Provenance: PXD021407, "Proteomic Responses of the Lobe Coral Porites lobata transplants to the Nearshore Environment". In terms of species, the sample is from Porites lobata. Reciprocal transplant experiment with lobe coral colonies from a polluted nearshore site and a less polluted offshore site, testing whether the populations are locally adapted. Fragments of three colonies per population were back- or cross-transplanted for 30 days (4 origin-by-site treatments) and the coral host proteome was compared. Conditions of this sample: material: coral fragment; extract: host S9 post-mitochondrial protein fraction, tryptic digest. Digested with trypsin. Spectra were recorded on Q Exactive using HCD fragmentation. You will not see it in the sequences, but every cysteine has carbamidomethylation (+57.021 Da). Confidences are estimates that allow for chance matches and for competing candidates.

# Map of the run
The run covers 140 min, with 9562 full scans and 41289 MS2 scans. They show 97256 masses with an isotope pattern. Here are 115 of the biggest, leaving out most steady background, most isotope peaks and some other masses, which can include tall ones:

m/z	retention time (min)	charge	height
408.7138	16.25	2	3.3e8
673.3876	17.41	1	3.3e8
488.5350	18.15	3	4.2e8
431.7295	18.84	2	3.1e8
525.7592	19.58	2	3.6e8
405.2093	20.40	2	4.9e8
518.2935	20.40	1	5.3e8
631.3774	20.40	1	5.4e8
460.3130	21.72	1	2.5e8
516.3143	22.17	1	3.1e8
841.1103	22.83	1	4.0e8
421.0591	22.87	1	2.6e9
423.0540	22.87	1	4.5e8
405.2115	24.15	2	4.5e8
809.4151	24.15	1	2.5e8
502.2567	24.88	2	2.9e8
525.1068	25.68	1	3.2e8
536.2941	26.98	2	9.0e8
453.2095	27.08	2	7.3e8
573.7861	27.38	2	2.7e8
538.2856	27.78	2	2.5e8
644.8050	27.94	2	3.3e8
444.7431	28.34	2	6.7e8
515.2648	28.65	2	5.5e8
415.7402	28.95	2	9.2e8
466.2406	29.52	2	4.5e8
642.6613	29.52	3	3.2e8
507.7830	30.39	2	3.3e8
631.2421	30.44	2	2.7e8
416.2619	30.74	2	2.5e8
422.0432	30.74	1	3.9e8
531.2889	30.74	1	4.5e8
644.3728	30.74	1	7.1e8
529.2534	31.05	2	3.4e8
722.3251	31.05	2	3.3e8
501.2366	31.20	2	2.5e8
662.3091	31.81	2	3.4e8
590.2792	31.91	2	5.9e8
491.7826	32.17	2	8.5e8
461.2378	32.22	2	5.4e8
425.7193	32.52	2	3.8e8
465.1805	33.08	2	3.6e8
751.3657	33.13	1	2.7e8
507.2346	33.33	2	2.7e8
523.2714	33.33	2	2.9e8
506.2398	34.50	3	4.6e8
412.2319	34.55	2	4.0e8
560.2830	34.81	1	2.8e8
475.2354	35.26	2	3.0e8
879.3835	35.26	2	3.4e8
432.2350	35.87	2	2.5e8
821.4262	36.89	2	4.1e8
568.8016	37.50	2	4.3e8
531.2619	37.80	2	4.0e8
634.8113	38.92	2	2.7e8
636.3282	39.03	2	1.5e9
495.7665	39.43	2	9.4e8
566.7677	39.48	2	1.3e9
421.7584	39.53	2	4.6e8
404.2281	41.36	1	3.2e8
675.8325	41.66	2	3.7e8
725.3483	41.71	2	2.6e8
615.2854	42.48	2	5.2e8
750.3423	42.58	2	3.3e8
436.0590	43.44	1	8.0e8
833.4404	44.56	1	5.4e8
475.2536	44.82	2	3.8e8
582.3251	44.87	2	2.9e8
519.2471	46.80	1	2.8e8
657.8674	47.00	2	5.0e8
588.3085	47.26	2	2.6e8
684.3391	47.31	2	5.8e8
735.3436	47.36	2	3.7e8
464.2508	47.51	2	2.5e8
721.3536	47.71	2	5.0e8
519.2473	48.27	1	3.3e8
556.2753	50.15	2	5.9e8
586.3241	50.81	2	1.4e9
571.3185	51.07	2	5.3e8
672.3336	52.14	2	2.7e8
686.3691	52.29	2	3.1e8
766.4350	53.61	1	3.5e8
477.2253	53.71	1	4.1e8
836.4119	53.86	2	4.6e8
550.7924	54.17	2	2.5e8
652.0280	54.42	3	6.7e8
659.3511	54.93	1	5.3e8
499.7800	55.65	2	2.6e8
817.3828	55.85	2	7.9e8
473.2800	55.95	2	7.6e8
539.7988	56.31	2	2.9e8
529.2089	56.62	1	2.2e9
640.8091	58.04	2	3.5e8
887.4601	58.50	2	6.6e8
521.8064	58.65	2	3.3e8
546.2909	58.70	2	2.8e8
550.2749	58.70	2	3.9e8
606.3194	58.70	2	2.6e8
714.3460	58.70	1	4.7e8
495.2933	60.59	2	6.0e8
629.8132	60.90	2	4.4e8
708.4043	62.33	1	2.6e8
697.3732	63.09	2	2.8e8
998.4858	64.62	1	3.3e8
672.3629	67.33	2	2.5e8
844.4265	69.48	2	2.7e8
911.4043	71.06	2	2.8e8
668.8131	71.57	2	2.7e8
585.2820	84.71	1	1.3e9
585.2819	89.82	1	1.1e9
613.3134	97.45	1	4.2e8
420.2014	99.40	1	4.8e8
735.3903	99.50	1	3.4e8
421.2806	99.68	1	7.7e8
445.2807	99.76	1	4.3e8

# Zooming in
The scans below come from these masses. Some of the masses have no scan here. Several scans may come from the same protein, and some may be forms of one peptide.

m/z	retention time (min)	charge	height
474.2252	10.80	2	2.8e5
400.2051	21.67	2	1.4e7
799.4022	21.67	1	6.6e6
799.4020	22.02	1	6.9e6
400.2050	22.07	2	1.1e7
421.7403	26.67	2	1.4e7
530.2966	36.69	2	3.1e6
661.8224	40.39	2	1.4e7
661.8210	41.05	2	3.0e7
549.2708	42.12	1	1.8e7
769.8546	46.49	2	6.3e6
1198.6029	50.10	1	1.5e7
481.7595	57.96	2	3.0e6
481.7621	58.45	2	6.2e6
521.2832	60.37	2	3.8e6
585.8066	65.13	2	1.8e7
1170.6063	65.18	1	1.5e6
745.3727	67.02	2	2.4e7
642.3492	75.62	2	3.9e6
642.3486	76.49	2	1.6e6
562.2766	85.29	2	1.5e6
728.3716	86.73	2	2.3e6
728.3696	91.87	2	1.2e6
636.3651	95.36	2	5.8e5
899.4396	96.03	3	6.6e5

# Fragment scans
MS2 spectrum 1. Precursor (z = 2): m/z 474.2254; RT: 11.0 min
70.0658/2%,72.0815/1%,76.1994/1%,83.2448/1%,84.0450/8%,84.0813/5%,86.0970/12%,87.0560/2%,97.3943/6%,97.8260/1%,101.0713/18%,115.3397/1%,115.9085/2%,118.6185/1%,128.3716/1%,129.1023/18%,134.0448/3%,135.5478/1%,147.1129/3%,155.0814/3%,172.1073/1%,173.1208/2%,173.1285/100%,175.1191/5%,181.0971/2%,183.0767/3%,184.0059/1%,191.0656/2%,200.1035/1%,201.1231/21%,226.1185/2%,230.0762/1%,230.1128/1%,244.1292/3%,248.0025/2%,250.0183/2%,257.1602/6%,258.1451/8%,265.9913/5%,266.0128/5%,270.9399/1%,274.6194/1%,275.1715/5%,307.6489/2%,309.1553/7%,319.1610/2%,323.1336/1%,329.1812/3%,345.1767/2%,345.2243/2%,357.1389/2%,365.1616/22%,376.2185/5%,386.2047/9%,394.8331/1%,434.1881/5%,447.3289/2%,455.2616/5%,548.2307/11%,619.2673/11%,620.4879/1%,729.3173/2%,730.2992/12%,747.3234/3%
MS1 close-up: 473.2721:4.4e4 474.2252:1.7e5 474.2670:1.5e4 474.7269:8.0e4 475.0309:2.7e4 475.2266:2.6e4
Fragment matches: 134.04 [y1 +D], 191.07 [y2 +G], 319.16 [y3 +K], 434.19 [y4 +D], 548.23 [y5 +N], 274.62 [y5(2+)], 619.27 [y6 +A], 747.32 [y7 +Q], 201.12 [b2 +SI], 329.18 [b3 +Q], 729.32 [y7-H2O], 730.30 [y7-NH3], 365.16 [y7-H2O(2+)], 173.13 [a2], 172.11 [QA-CO internal], 200.10 [QA internal], 230.08 [ND internal], 244.13 [DK internal], 84.05 [imm. Q-NH3], 84.08 [imm. K-NH3], 86.10 [imm. L/I], 87.06 [imm. N], 101.07 [imm. Q]
Best match: SIQANDKGD (99%)

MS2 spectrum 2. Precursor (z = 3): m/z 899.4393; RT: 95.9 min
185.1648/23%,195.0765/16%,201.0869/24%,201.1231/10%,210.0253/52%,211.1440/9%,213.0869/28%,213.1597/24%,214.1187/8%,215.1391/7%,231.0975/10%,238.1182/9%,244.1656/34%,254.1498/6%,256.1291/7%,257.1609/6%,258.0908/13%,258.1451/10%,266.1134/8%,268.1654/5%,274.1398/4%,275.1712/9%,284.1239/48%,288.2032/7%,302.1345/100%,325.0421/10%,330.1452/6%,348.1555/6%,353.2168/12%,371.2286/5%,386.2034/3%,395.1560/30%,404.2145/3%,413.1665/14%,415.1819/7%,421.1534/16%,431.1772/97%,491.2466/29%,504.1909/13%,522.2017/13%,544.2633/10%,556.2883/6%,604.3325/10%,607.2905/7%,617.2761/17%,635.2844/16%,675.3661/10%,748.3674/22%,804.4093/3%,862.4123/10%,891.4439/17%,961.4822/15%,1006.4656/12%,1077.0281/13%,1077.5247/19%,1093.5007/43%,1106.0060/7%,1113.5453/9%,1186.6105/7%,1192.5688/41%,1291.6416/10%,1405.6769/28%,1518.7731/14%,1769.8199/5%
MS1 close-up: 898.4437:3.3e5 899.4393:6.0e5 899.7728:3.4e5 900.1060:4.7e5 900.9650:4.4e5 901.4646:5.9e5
Fragment matches: 275.17 [y2 +QK], 404.21 [y3 +E], 491.25 [y4 +S], 604.33 [y5 +L], 675.37 [y6 +A], 804.41 [y7 +E], 891.44 [y8 +S], 1006.47 [y9 +D], 1093.50 [y10 +S], 1192.57 [y11 +V], 1518.77 [y14 +INV], 1077.03 [y19(2+)], 231.10 [b2 +(+42.01)-ST], 302.13 [b3 +A], 431.18 [b4 +E], 544.26 [b5 +L], 1405.68 [b12], 257.16 [y2-H2O], 258.15 [y2-NH3], 386.20 [y3-H2O], 213.09 [b2-H2O], 284.12 [b3-H2O], 413.17 [b4-H2O], 274.14 [a3], 201.09 [AE internal], 201.12 [LS internal], 211.14 [LP internal], 214.12 [NV internal], 215.14 [TL internal], 258.09 [PC internal], 421.15 [PCY internal], 522.20 [PCYT internal], 635.28 [PCYTL internal], 748.37 [PCYTLI internal], 1077.52 [y19(2+)+i]
Best match: (+42.01)-STAELPCYTLINVVSDSEALSEQK (99%)

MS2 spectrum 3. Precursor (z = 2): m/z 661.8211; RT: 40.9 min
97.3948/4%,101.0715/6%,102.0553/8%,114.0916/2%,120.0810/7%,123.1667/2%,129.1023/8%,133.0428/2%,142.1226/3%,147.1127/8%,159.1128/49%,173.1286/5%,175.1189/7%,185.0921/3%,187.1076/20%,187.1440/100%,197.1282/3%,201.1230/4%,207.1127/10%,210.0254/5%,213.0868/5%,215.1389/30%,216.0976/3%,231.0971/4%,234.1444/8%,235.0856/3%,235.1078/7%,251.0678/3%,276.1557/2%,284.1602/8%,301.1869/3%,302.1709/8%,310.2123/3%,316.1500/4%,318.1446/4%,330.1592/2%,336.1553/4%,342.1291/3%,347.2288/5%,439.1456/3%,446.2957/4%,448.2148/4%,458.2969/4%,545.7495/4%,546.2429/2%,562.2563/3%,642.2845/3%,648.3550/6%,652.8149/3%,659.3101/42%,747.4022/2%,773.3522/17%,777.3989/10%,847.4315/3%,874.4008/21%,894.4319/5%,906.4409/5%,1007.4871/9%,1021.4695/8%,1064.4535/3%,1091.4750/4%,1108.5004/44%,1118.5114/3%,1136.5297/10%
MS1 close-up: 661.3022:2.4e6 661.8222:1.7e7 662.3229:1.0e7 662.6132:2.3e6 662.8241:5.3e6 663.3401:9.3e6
Fragment matches: 147.11 [y1 +K], 234.14 [y2 +S], 347.23 [y3 +L], 446.30 [y4 +V], 648.36 [y6 +SD], 777.40 [y7 +E], 906.44 [y8 +E], 1007.49 [y9 +T], 1136.53 [y10 +E], 187.11 [b2 +SV], 316.15 [b3 +E], 546.24 [b5 +TE], 129.10 [y1-H2O], 1118.51 [y10-H2O], 159.11 [a2], 652.81 [precursor-H2O(2+)], 102.06 [imm. E]
Best match: SVETEESDVLSK (99%)
Probably mixed in: TISFTNPNGSER [z=2] - 175.12 [y1], 215.14 [b2], 302.17 [b3], 448.21 [y4], 562.26 [y5], 659.31 [y6], 773.35 [y7], 874.40 [y8], 1021.47 [y9], 1108.50 [y10]

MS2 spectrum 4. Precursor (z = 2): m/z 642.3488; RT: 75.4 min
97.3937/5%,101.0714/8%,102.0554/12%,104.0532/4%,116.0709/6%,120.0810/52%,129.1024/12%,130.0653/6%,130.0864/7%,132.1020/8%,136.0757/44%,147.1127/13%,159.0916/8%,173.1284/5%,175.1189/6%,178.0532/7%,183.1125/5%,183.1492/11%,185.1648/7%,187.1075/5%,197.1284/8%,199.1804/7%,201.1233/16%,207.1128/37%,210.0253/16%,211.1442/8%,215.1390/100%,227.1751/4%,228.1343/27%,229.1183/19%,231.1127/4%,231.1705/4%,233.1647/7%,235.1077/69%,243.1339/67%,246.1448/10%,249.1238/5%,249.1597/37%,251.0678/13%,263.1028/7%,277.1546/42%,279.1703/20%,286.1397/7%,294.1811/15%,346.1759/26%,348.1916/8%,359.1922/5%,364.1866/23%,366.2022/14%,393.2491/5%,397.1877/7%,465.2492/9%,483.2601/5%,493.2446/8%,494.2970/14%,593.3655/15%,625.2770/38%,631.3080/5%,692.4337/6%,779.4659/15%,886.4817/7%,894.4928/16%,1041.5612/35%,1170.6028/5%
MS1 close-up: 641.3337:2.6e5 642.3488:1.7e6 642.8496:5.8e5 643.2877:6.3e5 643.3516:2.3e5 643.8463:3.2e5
Fragment matches: 147.11 [y1 +K], 294.18 [y2 +F], 393.25 [y3 +V], 494.30 [y4 +T], 593.37 [y5 +V], 692.43 [y6 +V], 779.47 [y7 +S], 894.49 [y8 +D], 1041.56 [y9 +F], 1170.60 [y10 +E], 243.13 [b2 +LE], 129.10 [y1-H2O], 130.09 [y1-NH3], 277.15 [y2-NH3], 215.14 [a2], 348.19 [TVF internal], 102.06 [imm. E], 120.08 [imm. F]
Best match: LEFDSVVTVFK (99%)

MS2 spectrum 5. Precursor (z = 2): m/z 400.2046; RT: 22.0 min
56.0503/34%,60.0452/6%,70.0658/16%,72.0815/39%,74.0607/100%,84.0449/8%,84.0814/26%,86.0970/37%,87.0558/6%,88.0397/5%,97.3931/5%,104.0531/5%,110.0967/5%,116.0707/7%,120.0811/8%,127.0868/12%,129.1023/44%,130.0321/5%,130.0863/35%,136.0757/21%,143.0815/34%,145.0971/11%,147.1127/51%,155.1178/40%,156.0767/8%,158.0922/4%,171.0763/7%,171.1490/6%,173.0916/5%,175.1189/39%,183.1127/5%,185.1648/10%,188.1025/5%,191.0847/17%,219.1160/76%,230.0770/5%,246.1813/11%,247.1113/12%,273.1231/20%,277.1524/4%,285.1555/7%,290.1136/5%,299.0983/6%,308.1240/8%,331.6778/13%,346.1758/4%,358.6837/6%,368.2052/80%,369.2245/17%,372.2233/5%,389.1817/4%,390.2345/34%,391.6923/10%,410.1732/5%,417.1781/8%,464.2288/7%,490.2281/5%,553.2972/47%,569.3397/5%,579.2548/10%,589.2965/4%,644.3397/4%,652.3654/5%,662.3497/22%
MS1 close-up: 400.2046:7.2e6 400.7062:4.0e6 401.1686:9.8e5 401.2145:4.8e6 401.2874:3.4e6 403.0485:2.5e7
Fragment matches: 147.11 [y1 +K], 246.18 [y2 +V], 390.23 [y4 +GS], 553.30 [y5 +Y], 277.15 [y5(2+)], 652.37 [y6 +V], 247.11 [b2 +M(+15.99)V], 410.17 [b3 +Y], 129.10 [y1-H2O], 130.09 [y1-NH3], 372.22 [y4-H2O], 183.11 [b2-CH4SO], 346.18 [b3-CH4SO], 490.23 [b5-CH4SO], 589.30 [b6-CH4SO], 219.12 [a2], 368.21 [precursor-CH4SO(2+)], 391.69 [precursor-NH3(2+)], 290.11 [YGS-H2O internal], 308.12 [YGS internal], 60.05 [imm. S], 72.08 [imm. V], 84.08 [imm. K-NH3], 104.05 [imm. M], 136.08 [imm. Y]
Best match: M(+15.99)VYGSVK (99%)

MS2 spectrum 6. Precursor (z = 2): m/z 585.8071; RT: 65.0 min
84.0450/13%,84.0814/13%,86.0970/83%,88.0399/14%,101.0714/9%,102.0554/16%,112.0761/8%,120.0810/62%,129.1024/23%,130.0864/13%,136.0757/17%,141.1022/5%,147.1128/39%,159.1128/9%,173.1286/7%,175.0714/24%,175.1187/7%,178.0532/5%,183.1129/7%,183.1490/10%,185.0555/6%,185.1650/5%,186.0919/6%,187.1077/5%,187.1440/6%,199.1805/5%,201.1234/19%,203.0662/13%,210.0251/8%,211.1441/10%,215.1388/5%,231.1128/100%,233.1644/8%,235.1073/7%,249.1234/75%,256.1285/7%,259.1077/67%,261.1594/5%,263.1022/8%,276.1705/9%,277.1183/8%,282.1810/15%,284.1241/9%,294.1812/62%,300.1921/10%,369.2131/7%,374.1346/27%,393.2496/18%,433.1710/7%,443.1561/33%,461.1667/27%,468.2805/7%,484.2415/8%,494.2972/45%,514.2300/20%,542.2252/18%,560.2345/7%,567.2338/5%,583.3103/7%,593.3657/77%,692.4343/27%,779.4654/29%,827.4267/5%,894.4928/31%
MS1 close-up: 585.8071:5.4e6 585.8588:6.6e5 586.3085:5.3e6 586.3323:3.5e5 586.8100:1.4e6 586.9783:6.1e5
Relative to scan 4, this peptide measures about 113.08 Da lighter. The peaks in common include scan 4's y1, y2, y3, y4, y5, y6, y7 and y8.
Fragment matches: 147.11 [y1 +K], 294.18 [y2 +F], 393.25 [y3 +V], 494.30 [y4 +T], 593.37 [y5 +V], 692.43 [y6 +V], 779.47 [y7 +S], 894.49 [y8 +D], 277.12 [b2 +EF], 129.10 [y1-H2O], 130.09 [y1-NH3], 276.17 [y2-H2O], 259.11 [b2-H2O], 374.13 [b3-H2O], 461.17 [b4-H2O], 560.23 [b5-H2O], 102.06 [a1], 249.12 [a2], 159.11 [SV-CO internal], 173.13 [VT-CO internal], 175.07 [DS-CO internal], 183.11 [VT-H2O internal], 185.06 [DS-H2O internal], 187.11 [SV internal], 201.12 [VT internal], 203.07 [DS internal], 235.11 [FD-CO internal], 263.10 [FD internal], 282.18 [VVT-H2O internal], 300.19 [VVT internal], 84.05 [imm. E-H2O], 84.08 [imm. K-NH3], 88.04 [imm. D], 120.08 [imm. F]
Best match: EFDSVVTVFK (99%)

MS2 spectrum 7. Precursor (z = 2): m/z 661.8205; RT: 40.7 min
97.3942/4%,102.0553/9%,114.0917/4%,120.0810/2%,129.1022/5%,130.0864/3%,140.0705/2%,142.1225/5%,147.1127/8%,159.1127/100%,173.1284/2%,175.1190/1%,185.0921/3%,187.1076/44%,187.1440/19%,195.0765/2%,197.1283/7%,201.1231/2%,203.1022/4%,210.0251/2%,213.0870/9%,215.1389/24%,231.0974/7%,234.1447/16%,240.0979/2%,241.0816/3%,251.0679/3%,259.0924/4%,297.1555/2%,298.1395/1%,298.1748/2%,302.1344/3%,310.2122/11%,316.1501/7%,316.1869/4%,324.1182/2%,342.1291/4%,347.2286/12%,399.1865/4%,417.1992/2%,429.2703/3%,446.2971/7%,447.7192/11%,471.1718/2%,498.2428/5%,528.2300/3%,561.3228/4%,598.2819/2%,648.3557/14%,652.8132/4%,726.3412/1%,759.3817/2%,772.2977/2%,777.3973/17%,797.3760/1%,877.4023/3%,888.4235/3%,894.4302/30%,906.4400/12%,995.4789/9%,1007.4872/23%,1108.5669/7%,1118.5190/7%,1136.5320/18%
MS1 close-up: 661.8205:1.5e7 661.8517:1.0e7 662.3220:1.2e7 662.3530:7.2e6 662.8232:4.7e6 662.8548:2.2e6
Same precursor as scan 3 and at about the same time. Recurring here: scan 3's y2, y3, y4, y6, y7, y8, y9 and y10.
Fragment matches: 147.11 [y1 +K], 234.14 [y2 +S], 347.23 [y3 +L], 446.30 [y4 +V], 561.32 [y5 +D], 648.36 [y6 +S], 777.40 [y7 +E], 906.44 [y8 +E], 1007.49 [y9 +T], 1136.53 [y10 +E], 187.11 [b2 +SV], 316.15 [b3 +E], 417.20 [b4 +T], 129.10 [y1-H2O], 130.09 [y1-NH3], 429.27 [y4-NH3], 759.38 [y7-H2O], 888.42 [y8-H2O], 1118.52 [y10-H2O], 298.14 [b3-H2O], 399.19 [b4-H2O], 528.23 [b5-H2O], 159.11 [a2], 652.81 [precursor-H2O(2+)], 173.13 [LS-CO internal], 201.12 [LS internal], 203.10 [ET-CO internal], 213.09 [ET-H2O internal], 231.10 [ET internal], 241.08 [EE-H2O internal], 259.09 [EE internal], 302.13 [SDV internal], 102.06 [imm. E]
Best match: SVETEESDVLSK (99%)

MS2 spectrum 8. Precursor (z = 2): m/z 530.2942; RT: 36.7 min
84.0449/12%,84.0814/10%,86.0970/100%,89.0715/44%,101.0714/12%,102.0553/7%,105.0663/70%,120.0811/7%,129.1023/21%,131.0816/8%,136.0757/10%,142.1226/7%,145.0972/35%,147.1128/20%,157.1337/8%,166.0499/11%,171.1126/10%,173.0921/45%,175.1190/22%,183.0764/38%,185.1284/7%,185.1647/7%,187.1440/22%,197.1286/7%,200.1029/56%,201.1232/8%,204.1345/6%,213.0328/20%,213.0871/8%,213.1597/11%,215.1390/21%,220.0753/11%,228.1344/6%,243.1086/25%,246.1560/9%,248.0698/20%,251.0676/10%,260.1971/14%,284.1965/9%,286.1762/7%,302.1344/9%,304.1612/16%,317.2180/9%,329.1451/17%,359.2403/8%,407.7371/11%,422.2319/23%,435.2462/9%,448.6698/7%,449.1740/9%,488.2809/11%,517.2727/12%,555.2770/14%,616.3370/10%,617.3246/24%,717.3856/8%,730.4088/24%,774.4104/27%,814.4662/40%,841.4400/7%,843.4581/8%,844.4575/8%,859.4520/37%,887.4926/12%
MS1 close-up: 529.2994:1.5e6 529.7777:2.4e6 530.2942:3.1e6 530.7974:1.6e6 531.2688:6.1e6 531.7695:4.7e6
Fragment matches: 175.12 [y1 +R], 517.27 [y4 +EVN], 616.34 [y5 +V], 717.39 [y6 +T], 774.41 [y7 +G], 887.49 [y8 +L], 173.09 [b2 +TA], 286.18 [b3 +L], 435.25 [y8-H2O(2+)], 145.10 [a2], 84.04 [imm. E-H2O], 86.10 [imm. L/I], 102.06 [imm. E]
Best match: TALGTVEVNR (99%)

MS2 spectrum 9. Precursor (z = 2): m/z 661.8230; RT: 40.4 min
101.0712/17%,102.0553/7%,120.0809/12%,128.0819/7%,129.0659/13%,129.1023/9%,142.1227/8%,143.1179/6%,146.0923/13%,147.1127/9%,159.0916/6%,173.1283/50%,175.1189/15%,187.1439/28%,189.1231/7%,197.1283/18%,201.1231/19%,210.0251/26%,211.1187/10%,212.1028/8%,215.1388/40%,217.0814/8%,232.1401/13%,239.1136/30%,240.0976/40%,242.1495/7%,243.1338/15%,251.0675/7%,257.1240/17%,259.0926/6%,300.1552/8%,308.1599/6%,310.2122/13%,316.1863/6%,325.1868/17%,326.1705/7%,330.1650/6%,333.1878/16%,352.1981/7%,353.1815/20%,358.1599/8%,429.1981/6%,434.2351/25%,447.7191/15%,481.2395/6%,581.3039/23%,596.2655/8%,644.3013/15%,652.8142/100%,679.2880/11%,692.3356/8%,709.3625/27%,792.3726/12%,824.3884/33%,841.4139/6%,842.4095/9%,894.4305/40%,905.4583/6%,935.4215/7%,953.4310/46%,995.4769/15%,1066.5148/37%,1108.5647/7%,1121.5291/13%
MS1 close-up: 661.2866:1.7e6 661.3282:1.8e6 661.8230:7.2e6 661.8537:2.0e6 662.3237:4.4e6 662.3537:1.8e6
Fragment matches: 175.12 [y1 +R], 232.14 [y2 +G], 333.19 [y3 +T], 434.24 [y4 +T], 581.30 [y5 +F], 709.36 [y6 +Q], 824.39 [y7 +D], 953.43 [y8 +E], 1066.51 [y9 +I], 257.12 [b2 +QQ], 692.34 [y6-NH3], 935.42 [y8-H2O], 239.11 [b2-H2O], 240.10 [b2-NH3], 352.20 [b3-H2O], 353.18 [b3-NH3], 481.24 [b4-H2O], 596.27 [b5-H2O], 101.07 [a1], 652.81 [precursor-H2O(2+)], 215.14 [IE-CO internal], 242.15 [QI internal], 243.13 [IE internal], 358.16 [IED internal], 102.06 [imm. E], 120.08 [imm. F]
Best match: QQIEDQFTTGR (99%)

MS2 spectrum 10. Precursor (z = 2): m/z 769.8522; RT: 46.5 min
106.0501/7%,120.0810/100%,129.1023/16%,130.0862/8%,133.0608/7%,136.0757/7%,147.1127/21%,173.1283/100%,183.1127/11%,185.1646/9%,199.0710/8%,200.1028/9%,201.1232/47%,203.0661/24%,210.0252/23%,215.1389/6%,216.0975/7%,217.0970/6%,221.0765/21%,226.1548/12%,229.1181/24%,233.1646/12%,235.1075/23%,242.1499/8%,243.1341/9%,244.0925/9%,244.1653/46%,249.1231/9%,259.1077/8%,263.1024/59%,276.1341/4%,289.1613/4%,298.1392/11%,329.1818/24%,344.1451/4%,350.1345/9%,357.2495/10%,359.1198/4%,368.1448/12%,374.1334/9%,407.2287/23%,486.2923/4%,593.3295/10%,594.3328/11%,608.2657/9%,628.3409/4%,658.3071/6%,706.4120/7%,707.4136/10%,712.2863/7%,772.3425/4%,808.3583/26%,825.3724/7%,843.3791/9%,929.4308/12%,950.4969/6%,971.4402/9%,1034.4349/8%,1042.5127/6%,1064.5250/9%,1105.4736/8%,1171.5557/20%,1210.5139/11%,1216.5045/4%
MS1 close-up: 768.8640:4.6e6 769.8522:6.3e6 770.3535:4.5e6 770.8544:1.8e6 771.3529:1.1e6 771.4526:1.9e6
Against scan 1, this peptide measures about 591.25 Da heavier. Recurring here: that scan's b2 and b3. Moved by the same mass: scan 1's y6 to 1210.51 (y11 here).
Fragment matches: 106.05 [y1 +S], 221.08 [y2 +D], 368.14 [y3 +F], 1210.51 [y11], 201.12 [b2 +SI], 329.18 [b3 +Q], 929.43 [b9], 1042.51 [b10 +L], 1171.56 [b11 +E], 203.07 [y2-H2O], 350.13 [y3-H2O], 183.11 [b2-H2O], 173.13 [a2], 200.10 [QA internal], 215.14 [LE-CO internal], 229.12 [DL internal], 235.11 [FD-CO internal], 242.15 [IQ internal], 243.13 [LE internal], 263.10 [FD internal], 120.08 [imm. F]
Best match: SIQANDKGDLEFDS (99%)

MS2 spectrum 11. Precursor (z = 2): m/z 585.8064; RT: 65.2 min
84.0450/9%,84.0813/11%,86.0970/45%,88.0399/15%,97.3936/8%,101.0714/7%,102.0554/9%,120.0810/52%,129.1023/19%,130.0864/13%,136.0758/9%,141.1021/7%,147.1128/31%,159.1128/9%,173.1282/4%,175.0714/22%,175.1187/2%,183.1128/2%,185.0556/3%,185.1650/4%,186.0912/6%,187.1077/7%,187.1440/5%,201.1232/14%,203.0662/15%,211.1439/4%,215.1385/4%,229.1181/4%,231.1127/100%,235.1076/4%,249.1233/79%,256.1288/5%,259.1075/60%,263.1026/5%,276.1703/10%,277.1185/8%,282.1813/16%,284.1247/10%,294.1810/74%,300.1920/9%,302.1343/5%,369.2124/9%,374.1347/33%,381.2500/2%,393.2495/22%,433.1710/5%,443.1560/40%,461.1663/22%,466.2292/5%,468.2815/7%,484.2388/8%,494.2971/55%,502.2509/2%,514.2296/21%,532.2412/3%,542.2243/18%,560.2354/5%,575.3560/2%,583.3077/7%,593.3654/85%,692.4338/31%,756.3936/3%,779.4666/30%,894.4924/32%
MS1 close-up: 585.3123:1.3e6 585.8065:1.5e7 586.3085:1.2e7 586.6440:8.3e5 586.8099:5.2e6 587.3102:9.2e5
The same precursor as scan 6 and at about the same time. Shared peaks include scan 6's y1, y2, y3, y4, y5, y6, y7 and y8.
Fragment matches: 147.11 [y1 +K], 294.18 [y2 +F], 393.25 [y3 +V], 494.30 [y4 +T], 593.37 [y5 +V], 692.43 [y6 +V], 779.47 [y7 +S], 894.49 [y8 +D], 277.12 [b2 +EF], 129.10 [y1-H2O], 130.09 [y1-NH3], 276.17 [y2-H2O], 575.36 [y5-H2O], 259.11 [b2-H2O], 374.13 [b3-H2O], 461.17 [b4-H2O], 560.24 [b5-H2O], 102.06 [a1], 249.12 [a2], 159.11 [SV-CO internal], 173.13 [VT-CO internal], 175.07 [DS-CO internal], 183.11 [VT-H2O internal], 185.06 [DS-H2O internal], 187.11 [SV internal], 201.12 [VT internal], 203.07 [DS internal], 235.11 [FD-CO internal], 263.10 [FD internal], 282.18 [VVT-H2O internal], 284.12 [DSV-H2O internal], 300.19 [VVT internal], 302.13 [DSV internal], 84.05 [imm. E-H2O], 84.08 [imm. K-NH3], 88.04 [imm. D], 120.08 [imm. F]
Best match: EFDSVVTVFK (99%)

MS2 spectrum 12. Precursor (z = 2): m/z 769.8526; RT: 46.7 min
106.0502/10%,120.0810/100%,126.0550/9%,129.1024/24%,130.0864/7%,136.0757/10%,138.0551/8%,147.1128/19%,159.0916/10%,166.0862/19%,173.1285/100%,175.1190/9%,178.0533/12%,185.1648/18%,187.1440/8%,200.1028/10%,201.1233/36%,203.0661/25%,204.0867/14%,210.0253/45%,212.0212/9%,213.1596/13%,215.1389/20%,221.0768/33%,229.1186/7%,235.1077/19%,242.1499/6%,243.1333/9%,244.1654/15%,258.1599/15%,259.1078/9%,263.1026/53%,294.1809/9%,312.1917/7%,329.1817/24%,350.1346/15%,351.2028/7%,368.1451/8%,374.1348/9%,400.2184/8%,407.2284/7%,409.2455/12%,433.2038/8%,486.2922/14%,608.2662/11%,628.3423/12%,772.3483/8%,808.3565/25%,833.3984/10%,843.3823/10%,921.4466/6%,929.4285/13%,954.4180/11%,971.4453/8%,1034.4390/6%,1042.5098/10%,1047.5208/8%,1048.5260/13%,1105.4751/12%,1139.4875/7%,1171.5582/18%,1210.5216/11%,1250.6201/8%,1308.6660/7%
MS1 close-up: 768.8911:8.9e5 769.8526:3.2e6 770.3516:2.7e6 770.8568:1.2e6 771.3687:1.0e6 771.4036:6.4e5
The same precursor as scan 10 and at about the same time. Shared peaks include that scan's b3, b9, b10, b11, y1, y2, y3 and y11.
Fragment matches: 106.05 [y1 +S], 221.08 [y2 +D], 368.15 [y3 +F], 1139.49 [y10], 1210.52 [y11 +A], 201.12 [b2 +SI], 329.18 [b3 +Q], 400.22 [b4 +A], 929.43 [b9], 1042.51 [b10 +L], 1171.56 [b11 +E], 203.07 [y2-H2O], 350.13 [y3-H2O], 173.13 [a2], 200.10 [QA internal], 215.14 [LE-CO internal], 229.12 [DL internal], 235.11 [FD-CO internal], 242.15 [IQ internal], 243.13 [LE internal], 263.10 [FD internal], 120.08 [imm. F]
Best match: SIQANDKGDLEFDS (99%)

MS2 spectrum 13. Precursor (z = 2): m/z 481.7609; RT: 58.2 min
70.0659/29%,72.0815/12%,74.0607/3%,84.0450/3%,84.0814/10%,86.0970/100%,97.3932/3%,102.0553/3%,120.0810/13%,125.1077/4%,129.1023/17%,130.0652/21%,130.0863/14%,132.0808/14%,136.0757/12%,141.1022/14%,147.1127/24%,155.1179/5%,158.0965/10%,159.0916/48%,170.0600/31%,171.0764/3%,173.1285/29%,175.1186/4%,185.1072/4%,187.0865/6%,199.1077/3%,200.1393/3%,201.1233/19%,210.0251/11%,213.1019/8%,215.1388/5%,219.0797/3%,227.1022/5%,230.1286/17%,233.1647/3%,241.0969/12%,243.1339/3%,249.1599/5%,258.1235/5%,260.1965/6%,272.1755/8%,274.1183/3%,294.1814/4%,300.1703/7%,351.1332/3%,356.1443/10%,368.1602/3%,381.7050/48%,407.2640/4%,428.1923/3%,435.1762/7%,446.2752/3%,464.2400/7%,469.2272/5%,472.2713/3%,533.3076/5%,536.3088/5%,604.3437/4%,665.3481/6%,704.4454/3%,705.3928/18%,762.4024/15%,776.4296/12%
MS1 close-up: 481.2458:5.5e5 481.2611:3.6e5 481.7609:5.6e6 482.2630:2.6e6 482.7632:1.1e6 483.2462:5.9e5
Fragment matches: 147.11 [y1 +K], 260.20 [y2 +I], 446.28 [y3 +W], 533.31 [y4 +S], 604.34 [y5 +A], 705.39 [y6 +T], 776.43 [y7 +A], 258.12 [b2 +WA], 129.10 [y1-H2O], 130.09 [y1-NH3], 230.13 [a2], 74.06 [imm. T], 84.08 [imm. K-NH3], 86.10 [imm. L/I], 159.09 [imm. W]
Best match: WATASWIK (99%)
Probably mixed in: LSPEEIFK [z=2] - 201.12 [b2], 294.18 [y2], 407.26 [y3], 536.31 [y4], 665.35 [y5], 762.40 [y6]

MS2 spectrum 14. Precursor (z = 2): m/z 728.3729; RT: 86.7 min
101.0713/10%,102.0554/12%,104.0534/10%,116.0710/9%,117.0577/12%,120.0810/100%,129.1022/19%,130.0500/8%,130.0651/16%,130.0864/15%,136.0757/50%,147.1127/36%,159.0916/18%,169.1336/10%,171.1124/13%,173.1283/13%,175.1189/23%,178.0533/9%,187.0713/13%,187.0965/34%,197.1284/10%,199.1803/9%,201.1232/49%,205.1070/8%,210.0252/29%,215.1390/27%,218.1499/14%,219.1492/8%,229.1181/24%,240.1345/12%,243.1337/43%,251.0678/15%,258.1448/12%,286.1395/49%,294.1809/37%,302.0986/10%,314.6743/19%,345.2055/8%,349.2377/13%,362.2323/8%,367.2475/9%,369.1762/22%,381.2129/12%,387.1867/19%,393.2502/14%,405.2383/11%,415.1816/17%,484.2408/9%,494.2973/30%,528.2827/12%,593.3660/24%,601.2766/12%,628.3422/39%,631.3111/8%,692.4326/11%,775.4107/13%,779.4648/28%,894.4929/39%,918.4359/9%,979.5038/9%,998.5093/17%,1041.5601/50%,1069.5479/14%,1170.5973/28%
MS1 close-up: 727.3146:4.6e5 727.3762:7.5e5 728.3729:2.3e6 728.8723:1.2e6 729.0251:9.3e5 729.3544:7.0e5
Compared with scan 4, the neutral mass is about 172.05 Da heavier. The peaks in common include scan 4's y3, y4, y5, y6, y7, y8, y9 and y10. Moved by the same mass: that scan's b2 to 415.18 (b4 here).
Fragment matches: 147.11 [y1 +K], 294.18 [y2 +F], 393.25 [y3 +V], 494.30 [y4 +T], 593.37 [y5 +V], 692.43 [y6 +V], 779.46 [y7 +S], 894.49 [y8 +D], 1041.56 [y9 +F], 1170.60 [y10 +E], 286.14 [b3 +GDL], 415.18 [b4 +E], 129.10 [y1-H2O], 130.09 [y1-NH3], 258.14 [a3], 387.19 [a4], 102.06 [imm. E], 120.08 [imm. F]
Best match: GDLEFDSVVTVFK (99%)

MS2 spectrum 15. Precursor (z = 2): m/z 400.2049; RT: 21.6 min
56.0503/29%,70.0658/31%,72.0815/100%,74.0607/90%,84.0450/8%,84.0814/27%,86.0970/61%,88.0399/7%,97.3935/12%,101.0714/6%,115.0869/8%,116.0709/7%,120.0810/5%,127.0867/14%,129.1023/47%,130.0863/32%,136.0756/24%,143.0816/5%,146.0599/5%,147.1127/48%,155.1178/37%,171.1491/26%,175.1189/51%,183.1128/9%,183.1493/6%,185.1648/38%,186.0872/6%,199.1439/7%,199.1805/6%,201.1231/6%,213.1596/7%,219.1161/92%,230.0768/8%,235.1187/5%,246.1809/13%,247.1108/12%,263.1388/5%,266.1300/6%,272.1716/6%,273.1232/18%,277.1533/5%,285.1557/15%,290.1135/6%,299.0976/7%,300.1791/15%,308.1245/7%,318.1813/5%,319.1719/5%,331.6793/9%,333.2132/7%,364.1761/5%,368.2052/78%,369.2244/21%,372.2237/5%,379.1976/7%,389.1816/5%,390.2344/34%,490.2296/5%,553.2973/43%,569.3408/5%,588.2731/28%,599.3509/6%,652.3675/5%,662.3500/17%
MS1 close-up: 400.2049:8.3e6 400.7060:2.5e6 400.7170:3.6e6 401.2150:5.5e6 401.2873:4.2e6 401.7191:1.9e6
The same precursor as scan 5 and at about the same time. Recurring here: that scan's b2, y1, y2, y4, y5, y5(2+) and y6.
Fragment matches: 147.11 [y1 +K], 246.18 [y2 +V], 333.21 [y3 +S], 390.23 [y4 +G], 553.30 [y5 +Y], 277.15 [y5(2+)], 652.37 [y6 +V], 247.11 [b2 +M(+15.99)V], 129.10 [y1-H2O], 130.09 [y1-NH3], 372.22 [y4-H2O], 183.11 [b2-CH4SO], 490.23 [b5-CH4SO], 219.12 [a2], 368.21 [precursor-CH4SO(2+)], 290.11 [YGS-H2O internal], 308.12 [YGS internal], 72.08 [imm. V], 84.08 [imm. K-NH3], 136.08 [imm. Y]
Best match: M(+15.99)VYGSVK (99%)

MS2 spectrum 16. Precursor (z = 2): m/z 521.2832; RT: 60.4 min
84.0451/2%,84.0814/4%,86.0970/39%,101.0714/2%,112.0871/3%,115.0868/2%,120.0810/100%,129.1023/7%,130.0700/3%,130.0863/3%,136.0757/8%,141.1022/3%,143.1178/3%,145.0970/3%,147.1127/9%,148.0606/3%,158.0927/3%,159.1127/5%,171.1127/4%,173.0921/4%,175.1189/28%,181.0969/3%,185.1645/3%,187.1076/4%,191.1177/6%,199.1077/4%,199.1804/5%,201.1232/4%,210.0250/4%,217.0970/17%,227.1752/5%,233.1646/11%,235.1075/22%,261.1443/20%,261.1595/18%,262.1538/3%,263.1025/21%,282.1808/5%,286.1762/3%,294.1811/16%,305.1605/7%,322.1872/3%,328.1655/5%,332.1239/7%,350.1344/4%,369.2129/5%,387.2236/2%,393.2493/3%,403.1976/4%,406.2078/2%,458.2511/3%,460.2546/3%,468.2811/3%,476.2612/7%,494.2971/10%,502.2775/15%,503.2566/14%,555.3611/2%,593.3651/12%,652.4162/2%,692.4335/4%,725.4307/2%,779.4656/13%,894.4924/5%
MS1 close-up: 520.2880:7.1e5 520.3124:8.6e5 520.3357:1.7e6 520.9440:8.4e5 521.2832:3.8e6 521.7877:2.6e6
Against scan 11, the neutral mass is about 129.05 Da lighter. Shared peaks include scan 11's y1, y2, y3, y4, y5, y6, y7 and y8.
Fragment matches: 147.11 [y1 +K], 294.18 [y2 +F], 393.25 [y3 +V], 494.30 [y4 +T], 593.37 [y5 +V], 692.43 [y6 +V], 779.47 [y7 +S], 894.49 [y8 +D], 263.10 [b2 +FD], 350.13 [b3 +S], 129.10 [y1-H2O], 130.09 [y1-NH3], 332.12 [b3-H2O], 235.11 [a2], 159.11 [SV-CO internal], 187.11 [SV internal], 201.12 [VT internal], 286.18 [SVV internal], 387.22 [SVVT internal], 84.08 [imm. K-NH3], 120.08 [imm. F]
Best match: FDSVVTVFK (99%)

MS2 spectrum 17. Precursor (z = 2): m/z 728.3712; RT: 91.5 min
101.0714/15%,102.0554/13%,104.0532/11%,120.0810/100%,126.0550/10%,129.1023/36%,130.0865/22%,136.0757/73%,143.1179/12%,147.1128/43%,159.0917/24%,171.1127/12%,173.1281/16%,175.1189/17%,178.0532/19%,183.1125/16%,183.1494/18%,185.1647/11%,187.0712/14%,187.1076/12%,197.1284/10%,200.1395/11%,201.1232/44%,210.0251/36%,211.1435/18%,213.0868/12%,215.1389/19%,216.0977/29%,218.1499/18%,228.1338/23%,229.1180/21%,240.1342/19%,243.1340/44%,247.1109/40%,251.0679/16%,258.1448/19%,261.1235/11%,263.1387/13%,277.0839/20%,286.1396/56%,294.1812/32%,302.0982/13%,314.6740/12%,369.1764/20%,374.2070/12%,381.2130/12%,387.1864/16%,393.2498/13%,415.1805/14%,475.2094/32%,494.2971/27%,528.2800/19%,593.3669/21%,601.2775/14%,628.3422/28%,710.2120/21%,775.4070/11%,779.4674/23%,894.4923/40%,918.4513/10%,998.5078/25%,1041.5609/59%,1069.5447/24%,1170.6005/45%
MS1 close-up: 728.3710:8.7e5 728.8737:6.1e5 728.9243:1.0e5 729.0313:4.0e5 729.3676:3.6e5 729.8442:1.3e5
The same precursor as scan 14, but 5 min later. Recurring here: that scan's y2, y3, y4, y5, y7, y8, y9 and y10.
Fragment matches: 147.11 [y1 +K], 294.18 [y2 +F], 393.25 [y3 +V], 494.30 [y4 +T], 593.37 [y5 +V], 779.47 [y7 +SV], 894.49 [y8 +D], 1041.56 [y9 +F], 1170.60 [y10 +E], 286.14 [b3 +GDL], 415.18 [b4 +E], 129.10 [y1-H2O], 130.09 [y1-NH3], 258.14 [a3], 387.19 [a4], 102.06 [imm. E], 120.08 [imm. F]
Best match: GDLEFDSVVTVFK (99%)

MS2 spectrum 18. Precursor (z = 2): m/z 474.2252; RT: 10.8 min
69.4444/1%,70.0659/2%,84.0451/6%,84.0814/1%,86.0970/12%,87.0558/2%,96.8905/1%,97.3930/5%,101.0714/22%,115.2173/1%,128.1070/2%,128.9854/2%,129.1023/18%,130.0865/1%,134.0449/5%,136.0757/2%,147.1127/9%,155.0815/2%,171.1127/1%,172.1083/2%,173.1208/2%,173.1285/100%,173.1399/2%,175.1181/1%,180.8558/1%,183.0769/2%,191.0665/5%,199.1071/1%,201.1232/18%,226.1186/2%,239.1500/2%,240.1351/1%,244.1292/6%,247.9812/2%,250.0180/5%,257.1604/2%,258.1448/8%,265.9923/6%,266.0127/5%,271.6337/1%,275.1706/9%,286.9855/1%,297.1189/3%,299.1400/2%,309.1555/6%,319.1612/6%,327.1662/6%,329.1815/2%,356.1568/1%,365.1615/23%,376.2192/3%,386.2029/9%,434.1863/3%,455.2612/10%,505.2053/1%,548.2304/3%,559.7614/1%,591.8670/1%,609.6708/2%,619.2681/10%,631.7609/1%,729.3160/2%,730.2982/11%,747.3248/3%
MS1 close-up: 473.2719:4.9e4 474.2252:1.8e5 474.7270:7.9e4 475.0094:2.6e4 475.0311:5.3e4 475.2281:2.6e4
The same precursor as scan 1 and at about the same time. Recurring here: scan 1's b3, y1, y2, y3, y4, y5, y6 and y7.
Fragment matches: 134.04 [y1 +D], 191.07 [y2 +G], 319.16 [y3 +K], 434.19 [y4 +D], 548.23 [y5 +N], 619.27 [y6 +A], 747.32 [y7 +Q], 201.12 [b2 +SI], 329.18 [b3 +Q], 729.32 [y7-H2O], 730.30 [y7-NH3], 365.16 [y7-H2O(2+)], 173.13 [a2], 244.13 [DK internal], 84.05 [imm. Q-NH3], 84.08 [imm. K-NH3], 86.10 [imm. L/I], 87.06 [imm. N], 101.07 [imm. Q]
Best match: SIQANDKGD (99%)

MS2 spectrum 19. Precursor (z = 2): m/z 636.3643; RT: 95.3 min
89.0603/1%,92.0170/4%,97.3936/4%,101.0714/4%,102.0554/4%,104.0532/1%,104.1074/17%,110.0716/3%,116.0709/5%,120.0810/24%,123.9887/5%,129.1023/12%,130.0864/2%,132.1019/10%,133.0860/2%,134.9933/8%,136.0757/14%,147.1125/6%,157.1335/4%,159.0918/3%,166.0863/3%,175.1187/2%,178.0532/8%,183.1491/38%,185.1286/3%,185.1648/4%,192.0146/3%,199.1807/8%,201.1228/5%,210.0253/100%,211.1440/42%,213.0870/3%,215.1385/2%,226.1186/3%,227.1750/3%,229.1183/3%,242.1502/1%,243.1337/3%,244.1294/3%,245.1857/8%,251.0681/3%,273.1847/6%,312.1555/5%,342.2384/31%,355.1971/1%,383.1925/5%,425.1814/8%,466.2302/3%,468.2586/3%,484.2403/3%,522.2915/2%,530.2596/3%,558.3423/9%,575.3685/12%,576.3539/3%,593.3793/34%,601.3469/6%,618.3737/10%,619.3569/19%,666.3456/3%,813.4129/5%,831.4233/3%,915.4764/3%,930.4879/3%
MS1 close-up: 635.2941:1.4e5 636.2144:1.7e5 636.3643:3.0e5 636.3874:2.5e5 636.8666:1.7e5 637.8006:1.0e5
Fragment matches: 132.10 [y1 +L], 245.19 [y2 +L], 342.24 [y3 +P], 530.26 [b5], 831.42 [b8 +TSI], 930.49 [b9 +V], 227.18 [y2-H2O], 813.41 [b8-H2O], 120.08 [imm. F]
Best match: FPDVATSIVPLL (70%)

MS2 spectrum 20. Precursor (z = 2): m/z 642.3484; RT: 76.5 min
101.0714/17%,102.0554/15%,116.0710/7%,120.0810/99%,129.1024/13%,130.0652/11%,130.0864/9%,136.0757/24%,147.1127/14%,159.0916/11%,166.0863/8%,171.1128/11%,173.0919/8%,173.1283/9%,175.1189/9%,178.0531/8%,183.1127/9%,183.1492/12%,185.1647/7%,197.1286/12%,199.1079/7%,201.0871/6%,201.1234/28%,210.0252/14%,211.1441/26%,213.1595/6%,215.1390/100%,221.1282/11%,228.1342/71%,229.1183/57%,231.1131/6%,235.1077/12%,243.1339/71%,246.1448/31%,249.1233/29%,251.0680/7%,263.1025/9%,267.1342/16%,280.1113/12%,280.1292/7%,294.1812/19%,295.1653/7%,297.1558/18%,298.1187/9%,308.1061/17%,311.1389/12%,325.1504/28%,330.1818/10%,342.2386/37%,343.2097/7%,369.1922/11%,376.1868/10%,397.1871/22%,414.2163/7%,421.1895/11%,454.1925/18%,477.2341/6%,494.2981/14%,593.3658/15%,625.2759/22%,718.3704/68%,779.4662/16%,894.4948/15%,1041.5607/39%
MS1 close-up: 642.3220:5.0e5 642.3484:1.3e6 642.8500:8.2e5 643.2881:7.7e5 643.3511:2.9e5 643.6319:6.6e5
Same precursor as scan 4. Shared peaks include that scan's b2, y1, y2, y4, y5, y7, y8 and y9.
Fragment matches: 147.11 [y1 +K], 294.18 [y2 +F], 494.30 [y4 +TV], 593.37 [y5 +V], 779.47 [y7 +SV], 894.49 [y8 +D], 1041.56 [y9 +F], 243.13 [b2 +LE], 129.10 [y1-H2O], 130.09 [y1-NH3], 215.14 [a2], 102.06 [imm. E], 120.08 [imm. F]
Best match: LEFDSVVTVFK (99%)

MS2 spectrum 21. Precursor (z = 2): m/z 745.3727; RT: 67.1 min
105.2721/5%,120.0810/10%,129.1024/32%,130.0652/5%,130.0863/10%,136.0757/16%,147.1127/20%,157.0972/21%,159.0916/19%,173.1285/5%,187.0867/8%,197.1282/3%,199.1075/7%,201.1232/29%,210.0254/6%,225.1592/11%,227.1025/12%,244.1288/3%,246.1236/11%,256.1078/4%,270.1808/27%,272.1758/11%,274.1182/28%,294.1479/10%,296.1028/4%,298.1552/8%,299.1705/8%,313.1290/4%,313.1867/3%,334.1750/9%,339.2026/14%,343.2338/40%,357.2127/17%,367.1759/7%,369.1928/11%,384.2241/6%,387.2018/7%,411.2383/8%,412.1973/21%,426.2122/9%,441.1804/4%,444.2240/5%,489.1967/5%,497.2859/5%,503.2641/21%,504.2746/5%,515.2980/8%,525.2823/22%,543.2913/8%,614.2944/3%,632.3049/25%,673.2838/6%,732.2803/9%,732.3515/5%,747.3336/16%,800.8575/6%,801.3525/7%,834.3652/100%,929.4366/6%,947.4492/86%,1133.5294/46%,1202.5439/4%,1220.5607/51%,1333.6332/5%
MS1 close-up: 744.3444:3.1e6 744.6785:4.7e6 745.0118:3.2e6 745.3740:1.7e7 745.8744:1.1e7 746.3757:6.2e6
Fragment matches: 147.11 [y1 +K], 343.23 [y3 +PV], 503.26 [y4 +C], 632.30 [y5 +E], 747.33 [y6 +D], 834.37 [y7 +S], 947.45 [y8 +I], 1133.53 [y9 +W], 1220.56 [y10 +S], 1333.63 [y11 +I], 157.10 [b2 +GV], 270.18 [b3 +I], 357.21 [b4 +S], 543.29 [b5 +W], 130.09 [y1-NH3], 614.29 [y5-H2O], 929.44 [y8-H2O], 1202.54 [y10-H2O], 339.20 [b4-H2O], 525.28 [b5-H2O], 129.10 [a2], 515.30 [a5], 173.13 [IS-CO internal], 197.13 [PV internal], 201.12 [IS internal], 246.12 [SW-CO internal], 256.11 [SW-H2O internal], 274.12 [SW internal], 369.19 [ISW-H2O internal], 387.20 [ISW internal], 159.09 [imm. W]
Best match: GVISWISDECPVK (99%)

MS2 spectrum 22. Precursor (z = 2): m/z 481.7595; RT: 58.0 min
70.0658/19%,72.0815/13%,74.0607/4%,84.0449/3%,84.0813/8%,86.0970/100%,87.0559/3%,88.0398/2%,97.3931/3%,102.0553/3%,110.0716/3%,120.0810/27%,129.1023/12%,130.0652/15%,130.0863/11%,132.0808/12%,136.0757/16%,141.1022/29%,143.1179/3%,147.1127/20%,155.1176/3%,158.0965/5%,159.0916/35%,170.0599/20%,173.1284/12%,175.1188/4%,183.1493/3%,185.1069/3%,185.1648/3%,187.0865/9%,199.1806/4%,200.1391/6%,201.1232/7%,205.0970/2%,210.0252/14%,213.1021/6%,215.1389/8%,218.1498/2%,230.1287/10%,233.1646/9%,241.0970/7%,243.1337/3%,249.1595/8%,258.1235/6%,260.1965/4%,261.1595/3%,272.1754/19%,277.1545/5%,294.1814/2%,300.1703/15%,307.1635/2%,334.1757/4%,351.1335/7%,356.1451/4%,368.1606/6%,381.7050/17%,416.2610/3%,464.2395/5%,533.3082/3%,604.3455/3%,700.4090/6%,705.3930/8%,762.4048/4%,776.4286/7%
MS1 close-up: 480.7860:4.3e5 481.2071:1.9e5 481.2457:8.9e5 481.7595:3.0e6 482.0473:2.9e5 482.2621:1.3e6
Same precursor as scan 13 and at about the same time. Shared peaks include that scan's b2, y1, y2, y4, y5, y6 and y7.
Fragment matches: 147.11 [y1 +K], 260.20 [y2 +I], 533.31 [y4 +SW], 604.35 [y5 +A], 705.39 [y6 +T], 776.43 [y7 +A], 258.12 [b2 +WA], 129.10 [y1-H2O], 130.09 [y1-NH3], 230.13 [a2], 74.06 [imm. T], 84.08 [imm. K-NH3], 86.10 [imm. L/I], 159.09 [imm. W]
Best match: WATASWIK (99%)

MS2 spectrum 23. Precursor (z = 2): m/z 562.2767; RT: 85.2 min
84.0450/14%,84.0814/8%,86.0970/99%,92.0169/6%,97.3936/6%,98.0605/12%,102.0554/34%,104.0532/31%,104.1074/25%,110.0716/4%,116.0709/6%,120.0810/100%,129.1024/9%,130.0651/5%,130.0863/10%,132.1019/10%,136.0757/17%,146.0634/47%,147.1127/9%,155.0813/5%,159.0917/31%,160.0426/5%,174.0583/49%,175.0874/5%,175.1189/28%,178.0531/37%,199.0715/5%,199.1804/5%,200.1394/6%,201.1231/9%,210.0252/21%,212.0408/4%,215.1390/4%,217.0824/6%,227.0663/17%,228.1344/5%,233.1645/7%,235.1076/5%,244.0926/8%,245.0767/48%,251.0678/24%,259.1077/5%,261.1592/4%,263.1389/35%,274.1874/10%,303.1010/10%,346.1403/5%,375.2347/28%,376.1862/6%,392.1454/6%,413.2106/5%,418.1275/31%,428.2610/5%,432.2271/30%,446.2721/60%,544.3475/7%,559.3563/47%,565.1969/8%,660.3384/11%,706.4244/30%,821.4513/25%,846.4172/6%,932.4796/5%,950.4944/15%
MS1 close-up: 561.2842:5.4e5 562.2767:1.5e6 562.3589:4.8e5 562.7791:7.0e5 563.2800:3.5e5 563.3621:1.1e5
Fragment matches: 175.12 [y1 +R], 274.19 [y2 +V], 375.23 [y3 +T], 446.27 [y4 +A], 559.36 [y5 +L], 706.42 [y6 +F], 821.45 [y7 +D], 950.49 [y8 +E], 174.06 [b1 +(+42.01)-M], 303.10 [b2 +E], 418.13 [b3 +D], 565.20 [b4 +F], 428.26 [y4-H2O], 932.48 [y8-H2O], 146.06 [a1], 201.12 [TV internal], 217.08 [ED-CO internal], 227.07 [ED-H2O internal], 233.16 [FL-CO internal], 245.08 [ED internal], 261.16 [FL internal], 376.19 [DFL internal], 392.15 [EDF internal], 84.05 [imm. E-H2O], 86.10 [imm. L/I], 102.06 [imm. E], 104.05 [imm. M], 120.08 [imm. F]
Best match: (+42.01)-MEDFLATVR (99%)

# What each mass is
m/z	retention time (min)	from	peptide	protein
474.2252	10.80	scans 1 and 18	SIQANDKGD	ADF-H domain-containing protein (A0ABN8N3I1)
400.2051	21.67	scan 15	M(+15.99)VYGSVK	ADF-H domain-containing protein (A0ABN8N3I1)
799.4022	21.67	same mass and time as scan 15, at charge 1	M(+15.99)VYGSVK	ADF-H domain-containing protein (A0ABN8N3I1)
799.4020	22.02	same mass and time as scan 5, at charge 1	M(+15.99)VYGSVK	ADF-H domain-containing protein (A0ABN8N3I1)
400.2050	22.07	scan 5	M(+15.99)VYGSVK	ADF-H domain-containing protein (A0ABN8N3I1)
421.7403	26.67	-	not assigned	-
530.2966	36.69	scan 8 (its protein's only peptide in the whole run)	TALGTVEVNR	Radial spoke head protein 9 homolog (A0ABN8NM32) (rests on one peptide)
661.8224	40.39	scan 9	QQIEDQFTTGR	40S ribosomal protein S8 (A0ABN8PTR2)
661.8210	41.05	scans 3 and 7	SVETEESDVLSK	40S ribosomal protein S8 (A0ABN8PTR2)
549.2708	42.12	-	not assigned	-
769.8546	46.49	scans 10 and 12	SIQANDKGDLEFDS	ADF-H domain-containing protein (A0ABN8N3I1)
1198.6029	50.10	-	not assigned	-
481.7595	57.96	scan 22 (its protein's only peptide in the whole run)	WATASWIK	Uncharacterized protein (A0ABN8NRC4) (rests on one peptide)
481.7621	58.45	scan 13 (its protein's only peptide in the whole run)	WATASWIK	Uncharacterized protein (A0ABN8NRC4) (rests on one peptide)
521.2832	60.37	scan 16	FDSVVTVFK	ADF-H domain-containing protein (A0ABN8N3I1)
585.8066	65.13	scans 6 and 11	EFDSVVTVFK	ADF-H domain-containing protein (A0ABN8N3I1)
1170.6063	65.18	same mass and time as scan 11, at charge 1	EFDSVVTVFK	ADF-H domain-containing protein (A0ABN8N3I1)
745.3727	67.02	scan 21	GVISWISDECPVK	ADF-H domain-containing protein (A0ABN8N3I1)
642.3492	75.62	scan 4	LEFDSVVTVFK	ADF-H domain-containing protein (A0ABN8N3I1)
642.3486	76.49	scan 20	LEFDSVVTVFK	ADF-H domain-containing protein (A0ABN8N3I1)
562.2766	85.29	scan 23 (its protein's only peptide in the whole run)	(+42.01)-MEDFLATVR	COP9 signalosome complex subunit 3 (A0ABN8QN07) (rests on one peptide)
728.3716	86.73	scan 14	GDLEFDSVVTVFK	ADF-H domain-containing protein (A0ABN8N3I1)
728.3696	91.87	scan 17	GDLEFDSVVTVFK	ADF-H domain-containing protein (A0ABN8N3I1)
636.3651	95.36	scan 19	FPDVATSIVPLL (uncertain)	Coatomer subunit beta (A0ABN8MQ91), if the peptide is right
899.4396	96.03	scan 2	(+42.01)-STAELPCYTLINVVSDSEALSEQK	Coatomer subunit beta (A0ABN8MQ91)

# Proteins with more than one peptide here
- Scans 1, 4, 5, 6, 10, 11, 12, 14, 15, 16, 17, 18, 20 and 21: 8 peptides of ADF-H domain-containing protein (PLOB_00042993, A0ABN8N3I1). These scans cover residues 97-109, 112-118 and 130-149 of its 149 residues.
- Scans 3, 7 and 9: 2 peptides of 40S ribosomal protein S8 (PLOB_00047045, A0ABN8PTR2). These scans cover residues 141-152 and 173-183 of its 221 residues.